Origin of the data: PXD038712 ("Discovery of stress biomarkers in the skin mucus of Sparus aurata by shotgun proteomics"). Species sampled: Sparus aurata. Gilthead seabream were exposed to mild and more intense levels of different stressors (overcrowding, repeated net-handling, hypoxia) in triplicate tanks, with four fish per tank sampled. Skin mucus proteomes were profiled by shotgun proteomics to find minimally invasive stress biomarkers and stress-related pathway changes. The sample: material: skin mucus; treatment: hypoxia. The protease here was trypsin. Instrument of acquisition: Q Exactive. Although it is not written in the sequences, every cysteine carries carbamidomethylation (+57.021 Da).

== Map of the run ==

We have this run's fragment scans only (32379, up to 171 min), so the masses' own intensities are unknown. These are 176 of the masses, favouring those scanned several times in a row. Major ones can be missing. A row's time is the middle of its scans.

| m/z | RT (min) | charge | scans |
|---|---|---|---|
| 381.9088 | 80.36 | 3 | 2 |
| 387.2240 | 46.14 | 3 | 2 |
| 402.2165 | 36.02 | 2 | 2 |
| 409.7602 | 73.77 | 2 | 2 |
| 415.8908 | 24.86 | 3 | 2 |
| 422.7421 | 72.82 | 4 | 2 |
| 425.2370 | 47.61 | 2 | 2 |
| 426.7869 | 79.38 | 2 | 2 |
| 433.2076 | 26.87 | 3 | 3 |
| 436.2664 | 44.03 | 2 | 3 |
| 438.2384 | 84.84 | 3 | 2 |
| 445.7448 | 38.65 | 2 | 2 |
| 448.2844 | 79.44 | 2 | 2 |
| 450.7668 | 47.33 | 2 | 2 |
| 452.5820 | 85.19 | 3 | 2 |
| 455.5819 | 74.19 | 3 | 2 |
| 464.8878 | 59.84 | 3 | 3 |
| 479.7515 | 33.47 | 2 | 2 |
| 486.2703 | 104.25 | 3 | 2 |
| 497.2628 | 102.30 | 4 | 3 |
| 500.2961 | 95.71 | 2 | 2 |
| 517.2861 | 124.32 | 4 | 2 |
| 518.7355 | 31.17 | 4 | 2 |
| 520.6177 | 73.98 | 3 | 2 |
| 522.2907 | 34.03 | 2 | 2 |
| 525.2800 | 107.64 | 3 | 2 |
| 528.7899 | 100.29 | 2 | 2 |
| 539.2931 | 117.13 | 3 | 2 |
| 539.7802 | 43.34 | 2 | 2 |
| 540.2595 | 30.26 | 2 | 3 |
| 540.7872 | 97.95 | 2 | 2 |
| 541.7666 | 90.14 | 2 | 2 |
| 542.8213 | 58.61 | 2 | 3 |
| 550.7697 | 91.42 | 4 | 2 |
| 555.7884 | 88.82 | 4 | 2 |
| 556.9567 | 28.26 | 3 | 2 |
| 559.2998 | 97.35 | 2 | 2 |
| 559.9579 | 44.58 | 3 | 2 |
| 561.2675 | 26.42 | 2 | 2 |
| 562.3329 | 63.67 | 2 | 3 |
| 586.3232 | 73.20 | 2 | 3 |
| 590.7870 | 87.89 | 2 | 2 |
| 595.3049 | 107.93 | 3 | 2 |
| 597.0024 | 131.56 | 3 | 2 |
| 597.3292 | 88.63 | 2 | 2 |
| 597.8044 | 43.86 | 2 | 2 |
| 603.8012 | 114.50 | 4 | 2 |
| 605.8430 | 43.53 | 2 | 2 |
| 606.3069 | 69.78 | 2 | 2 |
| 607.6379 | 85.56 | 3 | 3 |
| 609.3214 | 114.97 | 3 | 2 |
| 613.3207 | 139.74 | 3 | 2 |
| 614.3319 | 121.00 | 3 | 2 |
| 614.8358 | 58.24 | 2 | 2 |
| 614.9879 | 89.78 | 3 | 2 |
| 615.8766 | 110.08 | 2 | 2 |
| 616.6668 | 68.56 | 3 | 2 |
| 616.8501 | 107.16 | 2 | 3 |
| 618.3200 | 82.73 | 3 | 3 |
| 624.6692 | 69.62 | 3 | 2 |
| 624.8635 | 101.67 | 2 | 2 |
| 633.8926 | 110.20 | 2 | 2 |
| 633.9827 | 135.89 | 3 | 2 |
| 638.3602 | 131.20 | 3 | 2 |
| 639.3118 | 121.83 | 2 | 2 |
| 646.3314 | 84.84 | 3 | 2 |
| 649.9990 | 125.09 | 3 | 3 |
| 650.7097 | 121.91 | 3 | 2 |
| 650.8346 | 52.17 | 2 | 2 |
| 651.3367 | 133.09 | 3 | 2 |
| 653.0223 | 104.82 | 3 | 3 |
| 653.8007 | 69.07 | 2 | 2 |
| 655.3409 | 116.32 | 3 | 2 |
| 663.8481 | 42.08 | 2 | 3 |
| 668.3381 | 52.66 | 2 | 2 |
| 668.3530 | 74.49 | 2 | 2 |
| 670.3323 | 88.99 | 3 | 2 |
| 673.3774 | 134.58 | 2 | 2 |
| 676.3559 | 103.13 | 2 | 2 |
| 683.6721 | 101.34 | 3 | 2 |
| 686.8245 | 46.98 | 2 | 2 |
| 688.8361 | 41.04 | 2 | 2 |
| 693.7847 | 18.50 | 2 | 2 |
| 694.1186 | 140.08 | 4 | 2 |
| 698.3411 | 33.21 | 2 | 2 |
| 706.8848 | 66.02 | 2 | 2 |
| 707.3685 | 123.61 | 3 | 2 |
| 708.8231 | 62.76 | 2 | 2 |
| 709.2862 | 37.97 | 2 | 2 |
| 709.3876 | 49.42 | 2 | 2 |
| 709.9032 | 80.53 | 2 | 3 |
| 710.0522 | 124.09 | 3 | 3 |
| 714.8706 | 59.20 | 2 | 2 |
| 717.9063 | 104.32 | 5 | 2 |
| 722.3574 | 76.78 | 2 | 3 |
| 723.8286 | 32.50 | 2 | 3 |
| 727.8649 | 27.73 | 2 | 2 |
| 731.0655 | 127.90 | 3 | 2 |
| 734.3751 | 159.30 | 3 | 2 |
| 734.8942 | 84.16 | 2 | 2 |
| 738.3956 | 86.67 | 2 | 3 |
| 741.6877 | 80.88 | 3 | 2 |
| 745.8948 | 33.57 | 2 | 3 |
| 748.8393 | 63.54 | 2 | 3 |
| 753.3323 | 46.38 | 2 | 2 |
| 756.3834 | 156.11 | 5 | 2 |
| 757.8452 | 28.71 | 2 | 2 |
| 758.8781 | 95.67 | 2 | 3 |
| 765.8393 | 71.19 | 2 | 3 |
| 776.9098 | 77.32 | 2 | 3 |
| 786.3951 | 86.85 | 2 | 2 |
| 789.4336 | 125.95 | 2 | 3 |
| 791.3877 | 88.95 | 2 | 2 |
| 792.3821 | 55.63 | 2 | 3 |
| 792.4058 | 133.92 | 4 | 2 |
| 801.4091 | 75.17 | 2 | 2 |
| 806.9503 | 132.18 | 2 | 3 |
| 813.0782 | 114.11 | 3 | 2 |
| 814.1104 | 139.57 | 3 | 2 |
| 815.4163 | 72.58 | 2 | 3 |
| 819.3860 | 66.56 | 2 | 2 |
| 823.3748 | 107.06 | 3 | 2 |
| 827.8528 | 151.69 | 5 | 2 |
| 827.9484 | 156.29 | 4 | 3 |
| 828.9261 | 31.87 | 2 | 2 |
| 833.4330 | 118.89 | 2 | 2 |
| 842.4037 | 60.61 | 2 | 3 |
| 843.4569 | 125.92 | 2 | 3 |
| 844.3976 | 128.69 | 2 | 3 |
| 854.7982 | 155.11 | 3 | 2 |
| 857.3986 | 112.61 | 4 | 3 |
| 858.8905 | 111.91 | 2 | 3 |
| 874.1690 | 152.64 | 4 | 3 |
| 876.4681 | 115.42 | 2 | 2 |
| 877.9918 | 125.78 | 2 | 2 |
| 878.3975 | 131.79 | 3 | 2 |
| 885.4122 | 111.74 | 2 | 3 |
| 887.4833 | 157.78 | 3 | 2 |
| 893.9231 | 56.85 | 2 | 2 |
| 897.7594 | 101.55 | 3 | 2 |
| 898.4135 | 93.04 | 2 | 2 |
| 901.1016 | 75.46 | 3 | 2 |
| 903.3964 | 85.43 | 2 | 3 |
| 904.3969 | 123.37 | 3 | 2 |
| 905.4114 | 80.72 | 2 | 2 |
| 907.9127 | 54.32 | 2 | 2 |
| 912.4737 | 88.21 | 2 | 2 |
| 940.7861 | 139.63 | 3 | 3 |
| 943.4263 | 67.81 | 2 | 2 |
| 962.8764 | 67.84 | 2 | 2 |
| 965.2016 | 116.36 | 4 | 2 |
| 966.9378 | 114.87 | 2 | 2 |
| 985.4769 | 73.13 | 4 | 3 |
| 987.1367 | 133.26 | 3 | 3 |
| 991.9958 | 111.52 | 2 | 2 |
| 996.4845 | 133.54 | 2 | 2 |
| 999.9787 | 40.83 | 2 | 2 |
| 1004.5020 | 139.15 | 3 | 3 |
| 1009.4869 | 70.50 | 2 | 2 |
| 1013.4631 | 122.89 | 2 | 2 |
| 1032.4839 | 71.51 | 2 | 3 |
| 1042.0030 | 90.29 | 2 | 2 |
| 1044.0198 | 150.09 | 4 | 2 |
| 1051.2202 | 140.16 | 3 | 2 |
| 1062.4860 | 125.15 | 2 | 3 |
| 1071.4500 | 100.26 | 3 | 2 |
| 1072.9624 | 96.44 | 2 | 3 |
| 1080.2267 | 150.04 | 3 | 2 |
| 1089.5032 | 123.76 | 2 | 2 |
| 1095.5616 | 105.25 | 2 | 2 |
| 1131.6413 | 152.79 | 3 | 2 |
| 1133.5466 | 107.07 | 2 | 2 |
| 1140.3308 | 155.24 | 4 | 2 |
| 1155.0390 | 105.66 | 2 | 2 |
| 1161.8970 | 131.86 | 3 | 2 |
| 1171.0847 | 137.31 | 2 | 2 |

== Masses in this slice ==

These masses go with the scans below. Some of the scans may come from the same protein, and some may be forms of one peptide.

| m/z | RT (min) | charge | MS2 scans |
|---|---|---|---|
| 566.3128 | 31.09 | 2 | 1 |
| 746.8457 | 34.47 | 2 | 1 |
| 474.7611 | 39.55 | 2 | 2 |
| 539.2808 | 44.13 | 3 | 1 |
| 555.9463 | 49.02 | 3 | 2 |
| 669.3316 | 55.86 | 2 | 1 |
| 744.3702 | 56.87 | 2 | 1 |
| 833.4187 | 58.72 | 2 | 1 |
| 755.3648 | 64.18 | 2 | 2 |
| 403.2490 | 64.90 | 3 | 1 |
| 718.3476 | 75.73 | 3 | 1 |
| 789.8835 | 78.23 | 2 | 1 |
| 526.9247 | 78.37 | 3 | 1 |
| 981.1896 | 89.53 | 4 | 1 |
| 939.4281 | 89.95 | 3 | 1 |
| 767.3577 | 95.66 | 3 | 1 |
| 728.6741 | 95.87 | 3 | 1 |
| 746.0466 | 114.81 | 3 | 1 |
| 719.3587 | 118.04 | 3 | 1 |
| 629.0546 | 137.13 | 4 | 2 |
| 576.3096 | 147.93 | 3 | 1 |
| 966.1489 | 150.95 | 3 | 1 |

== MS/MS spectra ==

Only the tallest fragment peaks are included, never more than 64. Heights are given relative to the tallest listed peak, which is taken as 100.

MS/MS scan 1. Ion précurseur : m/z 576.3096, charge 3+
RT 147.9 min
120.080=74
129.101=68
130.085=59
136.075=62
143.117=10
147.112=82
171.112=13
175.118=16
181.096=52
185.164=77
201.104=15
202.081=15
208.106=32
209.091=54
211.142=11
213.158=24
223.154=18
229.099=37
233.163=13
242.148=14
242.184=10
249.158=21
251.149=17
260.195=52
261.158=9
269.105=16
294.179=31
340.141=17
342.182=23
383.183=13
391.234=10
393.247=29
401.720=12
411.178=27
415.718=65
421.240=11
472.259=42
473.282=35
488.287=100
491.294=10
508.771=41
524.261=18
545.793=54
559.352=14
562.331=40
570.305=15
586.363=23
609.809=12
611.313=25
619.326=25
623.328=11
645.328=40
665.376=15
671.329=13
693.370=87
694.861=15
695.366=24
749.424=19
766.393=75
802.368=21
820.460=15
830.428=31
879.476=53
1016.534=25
Ion assignments: y1 147.112; y2 260.195; y3 391.234; y4 488.287; y5 619.326; y6 766.393; y7 879.476; y8 1016.534; y8 2+ 508.771; y10 2+ 609.809; y11 2+ 645.328; y12 2+ 694.861; y1-H2O 129.101; y1-NH3 130.085; y2-H2O 242.184; b2-H2O 208.106; b2-NH3 209.091; b4-NH3 421.240; b5-H2O 491.294; b6-H2O 562.331; b7-H2O 693.370; b8-H2O 830.428; b8-H2O 2+ 415.718; b9-H2O 2+ 472.259; b10-H2O 2+ 545.793; b11-H2O 2+ 611.313; prec-H2O 3+ 570.305; internal VA-CO 143.117; internal VA 171.112; internal LV-CO 185.164; internal MP-CO 201.104; internal PL 211.142; internal LV 213.158; internal HI-CO 223.154; internal MP 229.099; internal IF-CO 233.163; internal VAA 242.148; internal HI 251.149; internal IF 261.158; internal MH 269.105; internal AMH 340.141; internal PML 342.182; internal AAMH 411.178; imm F 120.080; y12 2+ iso1 695.366
Top candidate: QPLVAAMHIFMPMLK
Reliability: 99%
Protein: Importin 7 (IPO7, A0A671WA35)

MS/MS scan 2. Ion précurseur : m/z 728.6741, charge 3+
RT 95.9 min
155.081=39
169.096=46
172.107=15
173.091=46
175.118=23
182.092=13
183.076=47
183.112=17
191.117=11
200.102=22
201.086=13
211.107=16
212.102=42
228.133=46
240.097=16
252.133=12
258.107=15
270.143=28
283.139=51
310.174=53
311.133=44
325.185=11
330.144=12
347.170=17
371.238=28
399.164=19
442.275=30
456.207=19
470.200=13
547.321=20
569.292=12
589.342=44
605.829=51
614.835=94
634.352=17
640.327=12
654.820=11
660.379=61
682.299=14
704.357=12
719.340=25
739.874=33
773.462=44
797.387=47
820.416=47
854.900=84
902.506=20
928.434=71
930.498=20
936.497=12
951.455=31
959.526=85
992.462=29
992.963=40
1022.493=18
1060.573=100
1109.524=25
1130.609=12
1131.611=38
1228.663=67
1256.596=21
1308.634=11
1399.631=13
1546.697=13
Ion assignments: y2 310.174; y5 682.299; y10 1308.634; y10 2+ 654.820; y11 2+ 704.357; y12 2+ 739.874; y13 2+ 797.387; y14 2+ 854.900; y15 2+ 928.434; y17 2+ 992.462; b2 201.086; b3 258.107; y3-H2O 2+ 211.107; b2-H2O 183.076; b3-H2O 240.097; b4-H2O 311.133; a2 173.091; internal AGA 200.102; internal AGAF 347.170; y17 2+ iso1 992.963
Top candidate: EAGAFDDAVEERVINEEYK
Reliability: 99%
Protein: RB binding protein 7, chromatin remodeling factor (RBBP7, A0A671U9S8)

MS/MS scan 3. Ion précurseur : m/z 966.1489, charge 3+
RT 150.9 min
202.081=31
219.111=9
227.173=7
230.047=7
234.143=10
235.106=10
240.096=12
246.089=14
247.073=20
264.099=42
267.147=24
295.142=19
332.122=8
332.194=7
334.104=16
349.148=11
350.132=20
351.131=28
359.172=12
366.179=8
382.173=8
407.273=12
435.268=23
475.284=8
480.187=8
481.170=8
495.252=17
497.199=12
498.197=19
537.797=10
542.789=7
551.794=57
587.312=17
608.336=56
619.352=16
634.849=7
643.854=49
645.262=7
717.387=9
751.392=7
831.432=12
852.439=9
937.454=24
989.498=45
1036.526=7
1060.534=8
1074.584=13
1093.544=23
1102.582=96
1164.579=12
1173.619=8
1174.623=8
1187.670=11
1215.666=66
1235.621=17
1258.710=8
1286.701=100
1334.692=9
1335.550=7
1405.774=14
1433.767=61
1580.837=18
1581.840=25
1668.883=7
Ion assignments: nothing assigned
Top candidate: none found

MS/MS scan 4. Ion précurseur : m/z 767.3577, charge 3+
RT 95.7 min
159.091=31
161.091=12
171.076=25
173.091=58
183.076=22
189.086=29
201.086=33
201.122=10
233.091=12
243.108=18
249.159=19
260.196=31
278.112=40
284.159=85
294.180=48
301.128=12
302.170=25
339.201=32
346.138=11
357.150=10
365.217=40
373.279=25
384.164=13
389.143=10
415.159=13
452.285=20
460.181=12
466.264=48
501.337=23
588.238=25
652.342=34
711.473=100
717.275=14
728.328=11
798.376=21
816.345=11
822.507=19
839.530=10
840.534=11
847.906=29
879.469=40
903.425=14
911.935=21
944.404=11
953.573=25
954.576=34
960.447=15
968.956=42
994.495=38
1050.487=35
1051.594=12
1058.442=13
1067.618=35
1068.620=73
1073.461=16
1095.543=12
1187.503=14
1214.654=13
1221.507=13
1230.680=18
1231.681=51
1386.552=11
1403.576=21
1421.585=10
Ion assignments: y2 294.180; y3 365.217; y4 466.264; y5 652.342; y7 879.469; y8 994.495; y9 1095.543; y13 2+ 798.376; y14 2+ 847.906; y15 2+ 911.935; y16 2+ 968.956; y17 2+ 1050.487; b2 201.086; b12 1421.585; y15-NH3 2+ 903.425; y16-NH3 2+ 960.447; b2-H2O 183.076; b3-H2O 346.138; b4-H2O 460.181; b5-H2O 588.238; b9-H2O 1073.461; b10-H2O 1187.503; b12-H2O 1403.576; b14-NH3 2+ 816.345; a2 173.091; internal NQ 243.108; internal YN 278.112; internal NW 301.128; imm W 159.091
Top candidate: EAYNQVRDDNTDINWTAFK
Reliability: 99%
Protein: Coactosin-like protein (COTL1, A0A671UQZ4)
Likely co-fragmented peptide: STLYNNQPIQLLK (2+), giving b2 189.086; y2 260.196; b3 302.170; y3 373.279; y4 501.337; y6 711.473; y7 839.530; y8 953.573; y9 1067.618; y10 1230.680

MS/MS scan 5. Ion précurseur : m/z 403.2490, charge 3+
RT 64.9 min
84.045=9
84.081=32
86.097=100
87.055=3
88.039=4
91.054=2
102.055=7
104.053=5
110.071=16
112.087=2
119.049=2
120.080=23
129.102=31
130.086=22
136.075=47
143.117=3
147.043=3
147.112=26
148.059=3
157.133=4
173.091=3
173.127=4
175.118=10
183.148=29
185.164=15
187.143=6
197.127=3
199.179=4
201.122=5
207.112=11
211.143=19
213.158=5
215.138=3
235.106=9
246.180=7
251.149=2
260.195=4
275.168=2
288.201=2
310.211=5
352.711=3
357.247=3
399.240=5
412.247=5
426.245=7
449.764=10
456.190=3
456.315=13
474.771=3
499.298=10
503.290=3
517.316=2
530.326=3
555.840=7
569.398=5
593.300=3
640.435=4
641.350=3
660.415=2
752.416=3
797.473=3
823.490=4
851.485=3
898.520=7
Ion assignments: nothing assigned
Top candidate: unidentified

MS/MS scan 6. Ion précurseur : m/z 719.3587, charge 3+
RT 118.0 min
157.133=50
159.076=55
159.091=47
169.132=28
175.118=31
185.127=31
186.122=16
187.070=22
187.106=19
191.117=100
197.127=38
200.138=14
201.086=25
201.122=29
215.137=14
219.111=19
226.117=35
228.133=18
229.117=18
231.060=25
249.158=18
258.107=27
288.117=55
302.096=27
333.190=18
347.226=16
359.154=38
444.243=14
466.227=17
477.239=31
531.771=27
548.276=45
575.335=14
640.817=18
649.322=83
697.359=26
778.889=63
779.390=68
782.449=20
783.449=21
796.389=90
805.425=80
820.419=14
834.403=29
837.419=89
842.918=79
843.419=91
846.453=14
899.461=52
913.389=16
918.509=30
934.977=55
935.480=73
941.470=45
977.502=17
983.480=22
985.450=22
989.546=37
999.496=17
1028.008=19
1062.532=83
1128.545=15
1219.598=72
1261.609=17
Ion assignments: y1 175.118; y5 477.239; y6 548.276; y7 649.322; y8 796.389; y12 2+ 640.817; y13 2+ 697.359; y14 2+ 778.889; y15 2+ 842.918; y16 2+ 899.461; y17 2+ 934.977; y18 2+ 999.496; y19 2+ 1028.008; b2 159.076; b3 288.117; b4 359.154; b11 1261.609; y15-NH3 2+ 834.403; internal GEA 258.107; y14 2+ iso1 779.390; y15 2+ iso1 843.419; y17 2+ iso1 935.480
Top candidate: TGEALQYLRDNVFTASAGSR
Reliability: 90%
Protein: VWFA domain-containing protein (A0A671VBJ5)

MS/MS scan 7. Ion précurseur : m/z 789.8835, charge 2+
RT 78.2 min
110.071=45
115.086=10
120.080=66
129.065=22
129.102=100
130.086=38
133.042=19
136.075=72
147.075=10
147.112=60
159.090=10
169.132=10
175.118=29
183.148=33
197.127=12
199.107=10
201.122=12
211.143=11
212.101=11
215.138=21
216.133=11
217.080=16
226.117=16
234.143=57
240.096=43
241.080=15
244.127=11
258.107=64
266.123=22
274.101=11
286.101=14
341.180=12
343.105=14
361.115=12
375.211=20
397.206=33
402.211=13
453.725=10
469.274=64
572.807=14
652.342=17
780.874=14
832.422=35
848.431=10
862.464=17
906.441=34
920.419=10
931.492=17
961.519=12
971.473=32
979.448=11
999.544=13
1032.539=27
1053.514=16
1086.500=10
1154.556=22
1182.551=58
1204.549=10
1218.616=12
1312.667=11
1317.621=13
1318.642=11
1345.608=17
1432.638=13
Ion assignments: y1 147.112; y2 234.143; y3 397.206; y10 1204.549; b3 375.211; b8 906.441; b8 2+ 453.725; b9 1053.514; b10 1182.551; b11 1345.608; b12 1432.638; y1-H2O 129.102; y1-NH3 130.086; y2-H2O 216.133; a10 1154.556; a11 1317.621; prec-H2O 2+ 780.874; imm F 120.080; imm Y 136.075
Top candidate: FARPGTFEFEYSK
Reliability: 99%
Protein: Splicing factor proline/glutamine-rich (sfpq, A0A671YVS8)

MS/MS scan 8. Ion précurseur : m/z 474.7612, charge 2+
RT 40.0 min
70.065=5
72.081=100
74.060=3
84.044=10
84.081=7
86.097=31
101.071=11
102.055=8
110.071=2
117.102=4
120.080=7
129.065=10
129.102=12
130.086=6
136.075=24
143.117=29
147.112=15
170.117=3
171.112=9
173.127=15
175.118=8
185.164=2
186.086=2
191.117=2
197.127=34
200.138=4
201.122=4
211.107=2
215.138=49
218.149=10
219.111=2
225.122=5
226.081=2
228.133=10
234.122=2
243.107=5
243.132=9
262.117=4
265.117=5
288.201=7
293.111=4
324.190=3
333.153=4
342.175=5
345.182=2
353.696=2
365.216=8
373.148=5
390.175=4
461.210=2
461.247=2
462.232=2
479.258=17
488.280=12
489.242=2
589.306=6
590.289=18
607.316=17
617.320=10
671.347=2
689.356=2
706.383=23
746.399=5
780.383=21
Ion assignments: y1 147.112; y2 218.149; y3 365.216; y4 479.258; y5 607.316; y6 706.383; y6 2+ 353.696; b2 243.132; y1-H2O 129.102; y1-NH3 130.086; y2-H2O 200.138; y2-NH3 201.122; y4-H2O 461.247; y4-NH3 462.232; y5-NH3 590.289; y6-NH3 689.356; y6-NH3 2+ 345.182; b2-H2O 225.122; b3-H2O 324.190; a1 102.055; a2 215.138; internal FA-CO 191.117; internal FA 219.111; internal VQ 228.133; internal NF-CO 234.122; internal QN 243.107; internal NF 262.117; internal NFA 333.153; internal VQN 342.175; internal QNF 390.175; internal QNFA 461.210; internal VQNF 489.242; imm V 72.081; imm E-H2O 84.044; imm K-NH3 84.081; imm L/I 86.097; imm Q 101.071; imm F 120.080
Top candidate: EIVQNFAK
Reliability: 99%
Protein: Coactosin-like protein (COTL1, A0A671UQZ4)

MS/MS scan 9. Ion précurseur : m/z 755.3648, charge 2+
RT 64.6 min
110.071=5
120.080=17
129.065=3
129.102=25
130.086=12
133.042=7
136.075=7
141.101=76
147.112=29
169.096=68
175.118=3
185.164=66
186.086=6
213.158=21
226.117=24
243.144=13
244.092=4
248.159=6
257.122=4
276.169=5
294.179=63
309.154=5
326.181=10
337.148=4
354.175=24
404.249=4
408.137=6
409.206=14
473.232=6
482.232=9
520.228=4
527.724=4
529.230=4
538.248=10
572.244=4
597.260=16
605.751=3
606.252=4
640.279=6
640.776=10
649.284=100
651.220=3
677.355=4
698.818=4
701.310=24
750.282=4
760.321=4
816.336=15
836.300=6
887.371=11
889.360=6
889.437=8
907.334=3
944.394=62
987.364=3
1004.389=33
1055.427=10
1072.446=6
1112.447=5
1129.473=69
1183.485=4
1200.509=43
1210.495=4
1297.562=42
Ion assignments: y1 147.112; y2 294.179; y3 409.206; y4 538.248; y5 701.310; y6 816.336; y7 887.371; y8 944.394; y9 1072.446; y10 1129.473; y11 1200.509; y12 1297.562; y12 2+ 649.284; y13 2+ 698.818; b2 213.158; y1-H2O 129.102; y1-NH3 130.086; y2-H2O 276.169; y9-NH3 1055.427; y9-H2O 2+ 527.724; y10-NH3 1112.447; y11-NH3 1183.485; y12-H2O 2+ 640.279; y12-NH3 2+ 640.776; b8-NH3 677.355; a2 185.164; internal AG 129.065; internal PA-CO 141.101; internal PA 169.096; internal GQ 186.086; internal PAG 226.117; internal GAD 244.092; internal AGQ 257.122; internal PAGQ 354.175; internal DYE 408.137; internal PAGQGA 482.232; imm F 120.080; imm Y 136.075
Top candidate: IVPAGQGADYEDFK
Reliability: 99%
Protein: Coactosin-like protein (COTL1, A0A671UQZ4)

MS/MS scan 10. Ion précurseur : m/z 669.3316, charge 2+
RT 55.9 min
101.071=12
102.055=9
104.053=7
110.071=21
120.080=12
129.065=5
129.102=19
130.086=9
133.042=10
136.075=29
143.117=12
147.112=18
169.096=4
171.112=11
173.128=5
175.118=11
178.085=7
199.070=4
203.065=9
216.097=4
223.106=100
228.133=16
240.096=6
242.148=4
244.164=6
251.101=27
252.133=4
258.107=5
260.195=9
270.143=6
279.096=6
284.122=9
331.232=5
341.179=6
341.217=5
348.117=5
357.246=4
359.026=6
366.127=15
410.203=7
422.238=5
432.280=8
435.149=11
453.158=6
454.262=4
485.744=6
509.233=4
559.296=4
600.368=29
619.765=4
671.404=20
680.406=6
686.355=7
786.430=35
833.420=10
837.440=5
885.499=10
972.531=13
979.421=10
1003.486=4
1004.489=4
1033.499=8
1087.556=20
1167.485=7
Ion assignments: y1 147.112; y2 260.195; y3 331.232; y4 432.280; y6 600.368; y7 671.404; y8 786.430; y9 885.499; y10 972.531; y11 1087.556; b2 251.101; b3 366.127; b4 453.158; y1-H2O 129.102; y1-NH3 130.086; b3-H2O 348.117; b4-H2O 435.149; a2 223.106; internal AP 169.096; internal DS 203.065; internal PAT-H2O 252.133; internal PAT 270.143; internal YD 279.096; internal DAP 284.122; internal APAT 341.179; internal PATAL 454.262; imm Y 136.075
Top candidate: SYDSVDAPATALK
Reliability: 99%
Protein: VWFA domain-containing protein (A0A671VBJ5)

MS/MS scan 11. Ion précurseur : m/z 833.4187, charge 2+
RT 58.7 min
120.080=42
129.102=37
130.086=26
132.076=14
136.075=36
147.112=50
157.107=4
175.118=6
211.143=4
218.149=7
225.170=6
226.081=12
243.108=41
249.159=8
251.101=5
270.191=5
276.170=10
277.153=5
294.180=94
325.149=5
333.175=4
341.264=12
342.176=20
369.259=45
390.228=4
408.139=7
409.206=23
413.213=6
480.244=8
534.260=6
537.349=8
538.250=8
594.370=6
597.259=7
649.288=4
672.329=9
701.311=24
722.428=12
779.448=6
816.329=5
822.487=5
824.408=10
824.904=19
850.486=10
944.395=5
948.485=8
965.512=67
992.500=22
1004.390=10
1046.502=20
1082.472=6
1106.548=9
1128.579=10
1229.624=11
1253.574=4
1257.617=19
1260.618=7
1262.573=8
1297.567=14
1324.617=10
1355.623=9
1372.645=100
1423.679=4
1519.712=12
Against scan 9, this peptide measures about 156.11 Da heavier. Recurring here: scan 9's y1, y2, y3, y4, y5, y8, y12 and y12 2+. Shifted by that mass: scan 9's b2 to 369.259 (b3 here).
Ion assignments: y1 147.112; y2 294.180; y3 409.206; y4 538.250; y5 701.311; y8 944.395; y12 1297.567; y12 2+ 649.288; b2 270.191; b3 369.259; b5 537.349; b6 594.370; b7 722.428; b8 779.448; b8 2+ 390.228; b9 850.486; b10 965.512; b11 1128.579; b12 1257.617; b13 1372.645; b14 1519.712; y1-H2O 129.102; y1-NH3 130.086; y2-H2O 276.170; y2-NH3 277.153; b10-NH3 948.485; b13-NH3 1355.623; a3 341.264; a9 822.487; a12 1229.624; prec-H2O 2+ 824.408; prec-NH3 2+ 824.904; internal GQG 243.108; internal DYE 408.139; imm F 120.080; imm Y 136.075
Top candidate: RIVPAGQGADYEDFK
Reliability: 99%
Protein: Coactosin-like protein (COTL1, A0A671UQZ4)

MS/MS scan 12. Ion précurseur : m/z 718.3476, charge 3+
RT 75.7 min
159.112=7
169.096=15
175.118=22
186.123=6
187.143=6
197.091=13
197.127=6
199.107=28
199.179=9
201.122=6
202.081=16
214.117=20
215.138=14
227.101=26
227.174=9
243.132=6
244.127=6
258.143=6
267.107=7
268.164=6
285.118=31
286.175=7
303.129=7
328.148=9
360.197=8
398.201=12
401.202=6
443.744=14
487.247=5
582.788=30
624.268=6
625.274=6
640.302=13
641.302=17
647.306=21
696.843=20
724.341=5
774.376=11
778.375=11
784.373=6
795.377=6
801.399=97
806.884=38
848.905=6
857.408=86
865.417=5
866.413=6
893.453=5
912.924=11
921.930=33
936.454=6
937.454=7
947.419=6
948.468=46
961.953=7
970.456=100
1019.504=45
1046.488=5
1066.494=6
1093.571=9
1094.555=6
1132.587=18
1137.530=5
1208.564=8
Ion assignments: y1 175.118; y3 360.197; y7 2+ 443.744; y9 2+ 582.788; y10 2+ 640.302; y11 2+ 696.843; y12 2+ 778.375; y13 2+ 806.884; y14 2+ 857.408; y15 2+ 921.930; y16 2+ 970.456; y16 3+ 647.306; b2 214.117; y15-H2O 2+ 912.924; b2-NH3 197.091; a2 186.123; internal PE-CO 199.107; internal PE 227.101; internal PET 328.148
Top candidate: VNPETGYIDYDRLQENAR
Reliability: 99%
Protein: Serine hydroxymethyltransferase (SHMT1, A0A671WIA5)

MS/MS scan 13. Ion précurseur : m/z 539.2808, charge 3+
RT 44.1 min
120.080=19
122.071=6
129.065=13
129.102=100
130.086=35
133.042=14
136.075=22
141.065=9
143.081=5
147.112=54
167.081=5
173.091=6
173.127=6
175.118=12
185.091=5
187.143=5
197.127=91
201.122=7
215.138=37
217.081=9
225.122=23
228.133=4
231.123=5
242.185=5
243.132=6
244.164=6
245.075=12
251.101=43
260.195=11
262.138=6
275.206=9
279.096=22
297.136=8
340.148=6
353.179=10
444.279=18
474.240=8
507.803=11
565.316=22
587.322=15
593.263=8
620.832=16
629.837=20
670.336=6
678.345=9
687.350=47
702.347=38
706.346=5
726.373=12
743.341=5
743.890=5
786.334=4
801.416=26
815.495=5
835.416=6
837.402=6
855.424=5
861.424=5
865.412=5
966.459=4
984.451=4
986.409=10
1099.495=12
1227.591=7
Ion assignments: y1 147.112; y2 275.206; y8 2+ 507.803; y9 2+ 565.316; y10 2+ 629.837; y11 2+ 687.350; y12 2+ 743.890; b2 243.132; b9 1099.495; y1-H2O 129.102; y1-NH3 130.086; y10-H2O 2+ 620.832; y11-H2O 2+ 678.345; b2-H2O 225.122; b3-H2O 340.148; a2 215.138
Top candidate: ELDEDNIRNELKK
Reliability: 99%
Protein: Coactosin-like protein (COTL1, A0A671UQZ4)
Likely co-fragmented peptide: DYVDINGQR (2+), giving y1 175.118; b2 279.096; y4 474.240; y5 587.322; y6 702.347; y7 801.416

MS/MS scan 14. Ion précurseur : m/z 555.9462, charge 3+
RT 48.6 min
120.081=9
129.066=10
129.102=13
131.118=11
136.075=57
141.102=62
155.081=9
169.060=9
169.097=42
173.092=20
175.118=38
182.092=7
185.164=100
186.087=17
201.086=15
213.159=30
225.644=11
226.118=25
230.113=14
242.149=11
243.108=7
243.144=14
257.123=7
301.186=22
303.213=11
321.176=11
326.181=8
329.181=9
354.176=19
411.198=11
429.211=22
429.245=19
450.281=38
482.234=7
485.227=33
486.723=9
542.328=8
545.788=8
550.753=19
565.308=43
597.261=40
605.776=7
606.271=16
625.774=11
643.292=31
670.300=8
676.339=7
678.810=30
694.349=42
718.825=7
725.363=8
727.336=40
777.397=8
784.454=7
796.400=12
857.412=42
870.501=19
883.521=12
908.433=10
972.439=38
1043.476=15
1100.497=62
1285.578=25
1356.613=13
Relative to scan 9, the neutral mass is about 156.10 Da heavier. The peaks in common include that scan's b2. Moved by the same mass: that scan's y1 to 303.213 (y2 here), y2 to 450.281 (y3 here), y3 to 565.308 (y4 here), y4 to 694.349 (y5 here), y5 to 857.412 (y6 here).
Ion assignments: y1 175.118; y2 303.213; y3 450.281; y3 2+ 225.644; y4 565.308; y5 694.349; y6 857.412; y6 2+ 429.211; y7 972.439; y7 2+ 486.723; y8 1043.476; y9 1100.497; y9 2+ 550.753; y11 1285.578; y11 2+ 643.292; y12 1356.613; y12 2+ 678.810; y13 2+ 727.336; y13 3+ 485.227; b2 213.159; y5-H2O 676.339; y10-H2O 2+ 605.776; y10-NH3 2+ 606.271; y12-NH3 2+ 670.300; y13-NH3 2+ 718.825; a2 185.164; internal AG 129.066; internal PA-CO 141.102; internal PA 169.097; internal GQ 186.087; internal PAG 226.118; internal GQG 243.108; internal AGQ 257.123; internal PAGQ 354.176; internal PAGQG 411.198; internal PAGQGA 482.234; imm F 120.081; imm Y 136.075
Top candidate: IVPAGQGADYEDFKR
Reliability: 99%
Protein: Coactosin-like protein (COTL1, A0A671UQZ4)

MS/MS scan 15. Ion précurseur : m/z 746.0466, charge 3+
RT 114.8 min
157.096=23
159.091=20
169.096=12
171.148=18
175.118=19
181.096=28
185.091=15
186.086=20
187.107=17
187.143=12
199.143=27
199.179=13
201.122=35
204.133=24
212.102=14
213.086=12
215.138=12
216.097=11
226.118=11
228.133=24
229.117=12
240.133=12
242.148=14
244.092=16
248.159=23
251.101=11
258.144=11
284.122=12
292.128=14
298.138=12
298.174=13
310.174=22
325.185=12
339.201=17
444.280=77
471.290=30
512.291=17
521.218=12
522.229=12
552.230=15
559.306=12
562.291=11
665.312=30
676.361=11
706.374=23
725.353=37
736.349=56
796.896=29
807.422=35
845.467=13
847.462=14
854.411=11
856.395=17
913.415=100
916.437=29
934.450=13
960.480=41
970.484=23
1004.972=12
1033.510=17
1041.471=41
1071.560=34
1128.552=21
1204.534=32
Ion assignments: y2 248.159; y4 444.280; y5 559.306; y6 706.374; y7 807.422; y8 970.484; y10 1128.552; b2 157.096
Top candidate: GVLNANLNPSQGTYTFDPVTK
Reliability: 90%
Protein: AP-3 complex subunit mu-2 (AP3M2, A0A671Y9B6)

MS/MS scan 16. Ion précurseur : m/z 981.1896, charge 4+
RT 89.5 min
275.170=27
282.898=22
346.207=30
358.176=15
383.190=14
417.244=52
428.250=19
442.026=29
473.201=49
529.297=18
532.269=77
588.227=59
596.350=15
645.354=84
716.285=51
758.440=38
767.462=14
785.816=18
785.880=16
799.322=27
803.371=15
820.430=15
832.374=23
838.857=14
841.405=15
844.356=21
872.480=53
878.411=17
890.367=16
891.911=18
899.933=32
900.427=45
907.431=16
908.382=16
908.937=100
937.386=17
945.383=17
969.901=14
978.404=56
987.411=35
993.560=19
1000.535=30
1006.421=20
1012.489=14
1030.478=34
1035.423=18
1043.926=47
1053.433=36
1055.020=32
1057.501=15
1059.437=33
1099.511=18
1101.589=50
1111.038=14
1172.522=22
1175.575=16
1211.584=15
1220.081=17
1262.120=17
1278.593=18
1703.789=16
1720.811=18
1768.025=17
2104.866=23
Ion assignments: nothing assigned
Top candidate: not identified

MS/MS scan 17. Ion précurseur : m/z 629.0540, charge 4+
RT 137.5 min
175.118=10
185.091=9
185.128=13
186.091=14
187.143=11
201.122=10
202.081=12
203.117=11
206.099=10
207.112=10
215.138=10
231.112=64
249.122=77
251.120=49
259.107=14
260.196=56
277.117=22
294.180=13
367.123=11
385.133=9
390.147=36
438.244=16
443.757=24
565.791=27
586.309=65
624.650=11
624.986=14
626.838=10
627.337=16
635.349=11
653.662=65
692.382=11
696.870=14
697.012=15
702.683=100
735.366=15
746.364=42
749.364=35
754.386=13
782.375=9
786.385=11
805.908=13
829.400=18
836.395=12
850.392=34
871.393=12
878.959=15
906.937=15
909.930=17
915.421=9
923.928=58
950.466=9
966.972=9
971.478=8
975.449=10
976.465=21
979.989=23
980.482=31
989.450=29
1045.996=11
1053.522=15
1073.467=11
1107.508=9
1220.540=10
Ion assignments: y2 260.196; y7 2+ 443.757; y9 2+ 565.791; y14 2+ 878.959; y14 3+ 586.309; y15 3+ 624.650; y16 2+ 979.989; y16 3+ 653.662; y17 2+ 1053.522; y17 3+ 702.683; y18 3+ 746.364; b2 277.117; y12-H2O 2+ 735.366; y16-NH3 2+ 971.478; b2-H2O 259.107; b3-H2O 390.147; a2 249.122; y15 3+ iso1 624.986
Top candidate: EFMFSDLRELDEDNIRNELK
Reliability: 90%
Protein: Coactosin-like protein (COTL1, A0A671UQZ4)

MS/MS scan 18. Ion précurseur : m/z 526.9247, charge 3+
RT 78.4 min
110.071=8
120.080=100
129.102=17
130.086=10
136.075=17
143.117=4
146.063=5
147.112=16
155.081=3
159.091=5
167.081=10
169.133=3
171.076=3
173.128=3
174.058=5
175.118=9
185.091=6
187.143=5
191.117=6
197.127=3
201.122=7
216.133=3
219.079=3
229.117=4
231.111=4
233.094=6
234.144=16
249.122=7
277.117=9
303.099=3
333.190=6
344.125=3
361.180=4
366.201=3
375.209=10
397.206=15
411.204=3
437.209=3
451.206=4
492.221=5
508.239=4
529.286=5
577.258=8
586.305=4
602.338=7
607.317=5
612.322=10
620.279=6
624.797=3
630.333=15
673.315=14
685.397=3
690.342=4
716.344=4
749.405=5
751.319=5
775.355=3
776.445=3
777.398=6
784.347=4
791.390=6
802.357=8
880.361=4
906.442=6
Same neutral mass as scan 7, in a different charge state and at about the same time. Recurring here: scan 7's b3, b8, y1, y2 and y3.
Ion assignments: y1 147.112; y2 234.144; y3 397.206; y5 673.315; y6 802.357; y12 2+ 716.344; b3 375.209; b5 529.286; b6 630.333; b7 777.398; b8 906.442; y1-H2O 129.102; y1-NH3 130.086; y2-H2O 216.133; y4-H2O 508.239; y6-H2O 784.347; b6-H2O 612.322; a2 191.117; a6 602.338; a7 749.405; internal PG 155.081; internal TF-H2O 231.111; internal TF 249.122; internal FE 277.117; imm F 120.080; imm Y 136.075
Top candidate: FARPGTFEFEYSK
Reliability: 99%
Protein: Splicing factor proline/glutamine-rich (sfpq, A0A671YVS8)

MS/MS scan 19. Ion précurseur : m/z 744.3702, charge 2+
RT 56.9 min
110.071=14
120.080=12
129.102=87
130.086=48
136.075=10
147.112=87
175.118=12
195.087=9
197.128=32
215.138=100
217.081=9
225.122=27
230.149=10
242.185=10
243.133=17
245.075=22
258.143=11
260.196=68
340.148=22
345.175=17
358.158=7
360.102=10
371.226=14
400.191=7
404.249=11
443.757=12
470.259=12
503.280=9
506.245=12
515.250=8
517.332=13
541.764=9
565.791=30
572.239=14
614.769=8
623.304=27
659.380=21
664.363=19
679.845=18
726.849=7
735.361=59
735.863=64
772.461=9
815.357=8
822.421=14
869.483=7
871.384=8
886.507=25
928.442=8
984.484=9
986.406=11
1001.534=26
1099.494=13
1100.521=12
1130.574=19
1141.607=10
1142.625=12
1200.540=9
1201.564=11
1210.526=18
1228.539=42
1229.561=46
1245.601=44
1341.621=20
Compared with scan 13, the neutral mass is about 128.09 Da lighter. Recurring here: scan 13's b2, b9 and y1. Moved by the same mass, divided by the ion's charge: scan 13's y8 2+ to 443.757 (y7 2+ here), y10 2+ to 565.791 (y9 2+ here), y11 2+ to 623.304 (y10 2+ here), y12 2+ to 679.845 (y11 2+ here).
Ion assignments: y1 147.112; y2 260.196; y4 503.280; y5 659.380; y6 772.461; y7 886.507; y7 2+ 443.757; y8 1001.534; y9 1130.574; y9 2+ 565.791; y10 1245.601; y10 2+ 623.304; y11 2+ 679.845; b2 243.133; b3 358.158; b9 1099.494; b10 1228.539; b10 2+ 614.769; b11 1341.621; y1-H2O 129.102; y1-NH3 130.086; y2-H2O 242.185; y3-H2O 371.226; y7-NH3 869.483; b2-H2O 225.122; b3-H2O 340.148; b10-H2O 1210.526; a2 215.138; a10 1200.540; prec-H2O 2+ 735.361; internal DE-CO 217.081; internal DE 245.075; internal DED 360.102; internal RNE 400.191; prec-H2O 2+ iso1 735.863
Top candidate: ELDEDNIRNELK
Reliability: 99%
Protein: Coactosin-like protein (COTL1, A0A671UQZ4)
Likely co-fragmented peptide: RNGEDVSGLTAELK (2+), giving b5 572.239; b8 815.357; b9 928.442; b11 1100.521

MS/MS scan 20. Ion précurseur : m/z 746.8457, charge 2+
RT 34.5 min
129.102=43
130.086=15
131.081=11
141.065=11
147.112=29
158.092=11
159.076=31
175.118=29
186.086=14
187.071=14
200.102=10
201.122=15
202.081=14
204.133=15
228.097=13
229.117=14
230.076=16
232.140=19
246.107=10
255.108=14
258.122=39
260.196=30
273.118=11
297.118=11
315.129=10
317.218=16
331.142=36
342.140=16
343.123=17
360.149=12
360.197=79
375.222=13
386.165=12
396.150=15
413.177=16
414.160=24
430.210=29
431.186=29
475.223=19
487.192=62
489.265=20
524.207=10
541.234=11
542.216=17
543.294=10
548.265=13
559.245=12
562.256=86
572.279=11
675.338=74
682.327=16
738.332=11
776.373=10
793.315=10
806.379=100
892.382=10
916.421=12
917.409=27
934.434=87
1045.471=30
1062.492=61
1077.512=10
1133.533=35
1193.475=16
Ion assignments: y1 175.118; y2 232.140; y3 360.197; y4 475.223; y5 562.256; y6 675.338; y7 806.379; y8 934.434; y9 1062.492; y10 1133.533; b2 159.076; b3 246.107; b4 360.149; b5 431.186; b6 559.245; y1-NH3 158.092; y8-H2O 916.421; y8-NH3 917.409; y9-NH3 1045.471; b2-H2O 141.065; b3-H2O 228.097; b4-H2O 342.140; b4-NH3 343.123; b5-H2O 413.177; b5-NH3 414.160; b6-H2O 541.234; b6-NH3 542.216; a2 131.081; prec-NH3 2+ 738.332; internal NA 186.086; internal AQ 200.102; internal LS 201.122; internal SN 202.081; internal SNA-H2O 255.108; internal SNA 273.118
Top candidate: TGSNAQQMLSDQGR
Reliability: 99%
Protein: FXYD domain-containing ion transport regulator (LOC115567589, A0A671WIJ5)

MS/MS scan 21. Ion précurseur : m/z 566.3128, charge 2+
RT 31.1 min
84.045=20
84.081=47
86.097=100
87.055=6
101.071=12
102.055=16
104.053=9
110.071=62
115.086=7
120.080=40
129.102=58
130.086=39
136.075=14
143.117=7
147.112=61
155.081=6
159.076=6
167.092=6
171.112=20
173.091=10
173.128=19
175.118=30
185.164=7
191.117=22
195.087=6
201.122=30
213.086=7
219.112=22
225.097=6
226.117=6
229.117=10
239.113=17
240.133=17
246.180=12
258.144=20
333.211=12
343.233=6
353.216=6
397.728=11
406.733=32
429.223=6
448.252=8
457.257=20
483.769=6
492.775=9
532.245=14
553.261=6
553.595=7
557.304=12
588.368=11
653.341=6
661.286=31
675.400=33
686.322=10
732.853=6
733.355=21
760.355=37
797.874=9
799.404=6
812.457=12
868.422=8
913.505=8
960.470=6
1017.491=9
Ion assignments: y1 147.112; y2 246.180; y3 333.211; y6 588.368; y7 675.400; y8 812.457; y8 2+ 406.733; y9 913.505; y9 2+ 457.257; y10 2+ 492.775; b2 219.112; b7 686.322; b8 799.404; y1-H2O 129.102; y1-NH3 130.086; y8-H2O 2+ 397.728; y9-H2O 2+ 448.252; y10-H2O 2+ 483.769; b9-H2O 868.422; a2 191.117; prec-H2O 2+ 557.304; internal AT-H2O 155.081; internal SA 159.076; internal AT 173.091; internal LS-CO 173.128; internal LS 201.122; internal HS 225.097; internal TH 239.113; imm K-NH3 84.081; imm L/I 86.097; imm H 110.071; imm F 120.080
Top candidate: FATHSAALSVK
Reliability: 99%
Protein: Splicing factor proline/glutamine-rich (sfpq, A0A671YVS8)

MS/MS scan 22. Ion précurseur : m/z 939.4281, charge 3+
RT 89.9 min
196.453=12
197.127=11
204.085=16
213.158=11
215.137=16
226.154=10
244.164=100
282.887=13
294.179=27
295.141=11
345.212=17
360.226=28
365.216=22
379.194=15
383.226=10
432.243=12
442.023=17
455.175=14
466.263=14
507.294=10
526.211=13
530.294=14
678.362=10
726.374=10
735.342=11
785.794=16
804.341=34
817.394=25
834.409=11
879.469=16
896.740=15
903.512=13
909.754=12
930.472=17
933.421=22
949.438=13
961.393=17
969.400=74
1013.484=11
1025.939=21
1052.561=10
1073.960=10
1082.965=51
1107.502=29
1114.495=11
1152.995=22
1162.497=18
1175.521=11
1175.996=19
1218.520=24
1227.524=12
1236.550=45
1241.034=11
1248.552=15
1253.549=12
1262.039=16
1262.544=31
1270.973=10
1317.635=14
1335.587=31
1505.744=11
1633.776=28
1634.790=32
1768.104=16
Compared with scan 4, this peptide measures about 516.21 Da heavier. Shared peaks include scan 4's y2, y3, y4 and y7.
Ion assignments: y2 294.179; y3 365.216; y4 466.263; y7 879.469; b13 2+ 804.341; b16 2+ 969.400; b17 2+ 1025.939; b18 2+ 1082.965; b19 2+ 1175.996; b21 2+ 1262.039; b22 2+ 1335.587; b18-H2O 2+ 1073.960; prec-H2O 3+ 933.421; b21 2+ iso1 1262.544
Top candidate: EACREAYNQVRDDNTDINWTAFK
Reliability: 90%
Protein: Coactosin-like protein (COTL1, A0A671UQZ4)

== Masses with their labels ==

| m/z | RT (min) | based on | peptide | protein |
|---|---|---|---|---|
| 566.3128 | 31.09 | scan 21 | FATHSAALSVK | sfpq |
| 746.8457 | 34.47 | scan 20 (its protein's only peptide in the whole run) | TGSNAQQMLSDQGR | FXYD domain-containing ion transport regulator (A0A671WIJ5) (rests on one peptide) |
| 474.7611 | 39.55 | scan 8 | EIVQNFAK | COTL1 |
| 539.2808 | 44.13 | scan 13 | ELDEDNIRNELKK | COTL1 |
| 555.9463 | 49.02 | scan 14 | IVPAGQGADYEDFKR | COTL1 |
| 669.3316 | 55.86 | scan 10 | SYDSVDAPATALK | VWFA domain-containing protein (A0A671VBJ5) |
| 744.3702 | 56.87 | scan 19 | ELDEDNIRNELK | COTL1 |
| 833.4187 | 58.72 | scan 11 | RIVPAGQGADYEDFK | COTL1 |
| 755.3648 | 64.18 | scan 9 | IVPAGQGADYEDFK | COTL1 |
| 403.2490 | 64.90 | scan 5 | unknown | - |
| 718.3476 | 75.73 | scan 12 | VNPETGYIDYDRLQENAR | SHMT1 |
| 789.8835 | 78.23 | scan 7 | FARPGTFEFEYSK | sfpq |
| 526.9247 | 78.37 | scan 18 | FARPGTFEFEYSK | sfpq |
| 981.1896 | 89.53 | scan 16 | unknown | - |
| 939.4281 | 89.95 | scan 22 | EACREAYNQVRDDNTDINWTAFK | COTL1 |
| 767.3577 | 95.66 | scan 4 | EAYNQVRDDNTDINWTAFK | COTL1 |
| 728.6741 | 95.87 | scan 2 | EAGAFDDAVEERVINEEYK | RBBP7 |
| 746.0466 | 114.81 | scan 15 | GVLNANLNPSQGTYTFDPVTK | AP3M2 |
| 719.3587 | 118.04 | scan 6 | TGEALQYLRDNVFTASAGSR | VWFA domain-containing protein (A0A671VBJ5) |
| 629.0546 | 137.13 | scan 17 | EFMFSDLRELDEDNIRNELK | COTL1 |
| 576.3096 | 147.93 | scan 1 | QPLVAAMHIFMPMLK | IPO7 |
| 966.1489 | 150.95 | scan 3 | unknown | - |

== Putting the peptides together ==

- Scans 4, 8, 9, 11, 13, 14, 17, 19 and 22: 9 peptides of Coactosin-like protein (COTL1, A0A671UQZ4). These scans cover residues 8-30, 35-50 and 103-131 of its 142 residues.
- Scans 6 and 10: 2 peptides of VWFA domain-containing protein (A0A671VBJ5). These scans cover residues 1041-1060 and 1077-1089 of its 1926 residues.
- Scans 7, 18 and 21: 2 peptides of Splicing factor proline/glutamine-rich (sfpq, A0A671YVS8). These scans cover residues 352-362 and 466-478 of its 676 residues.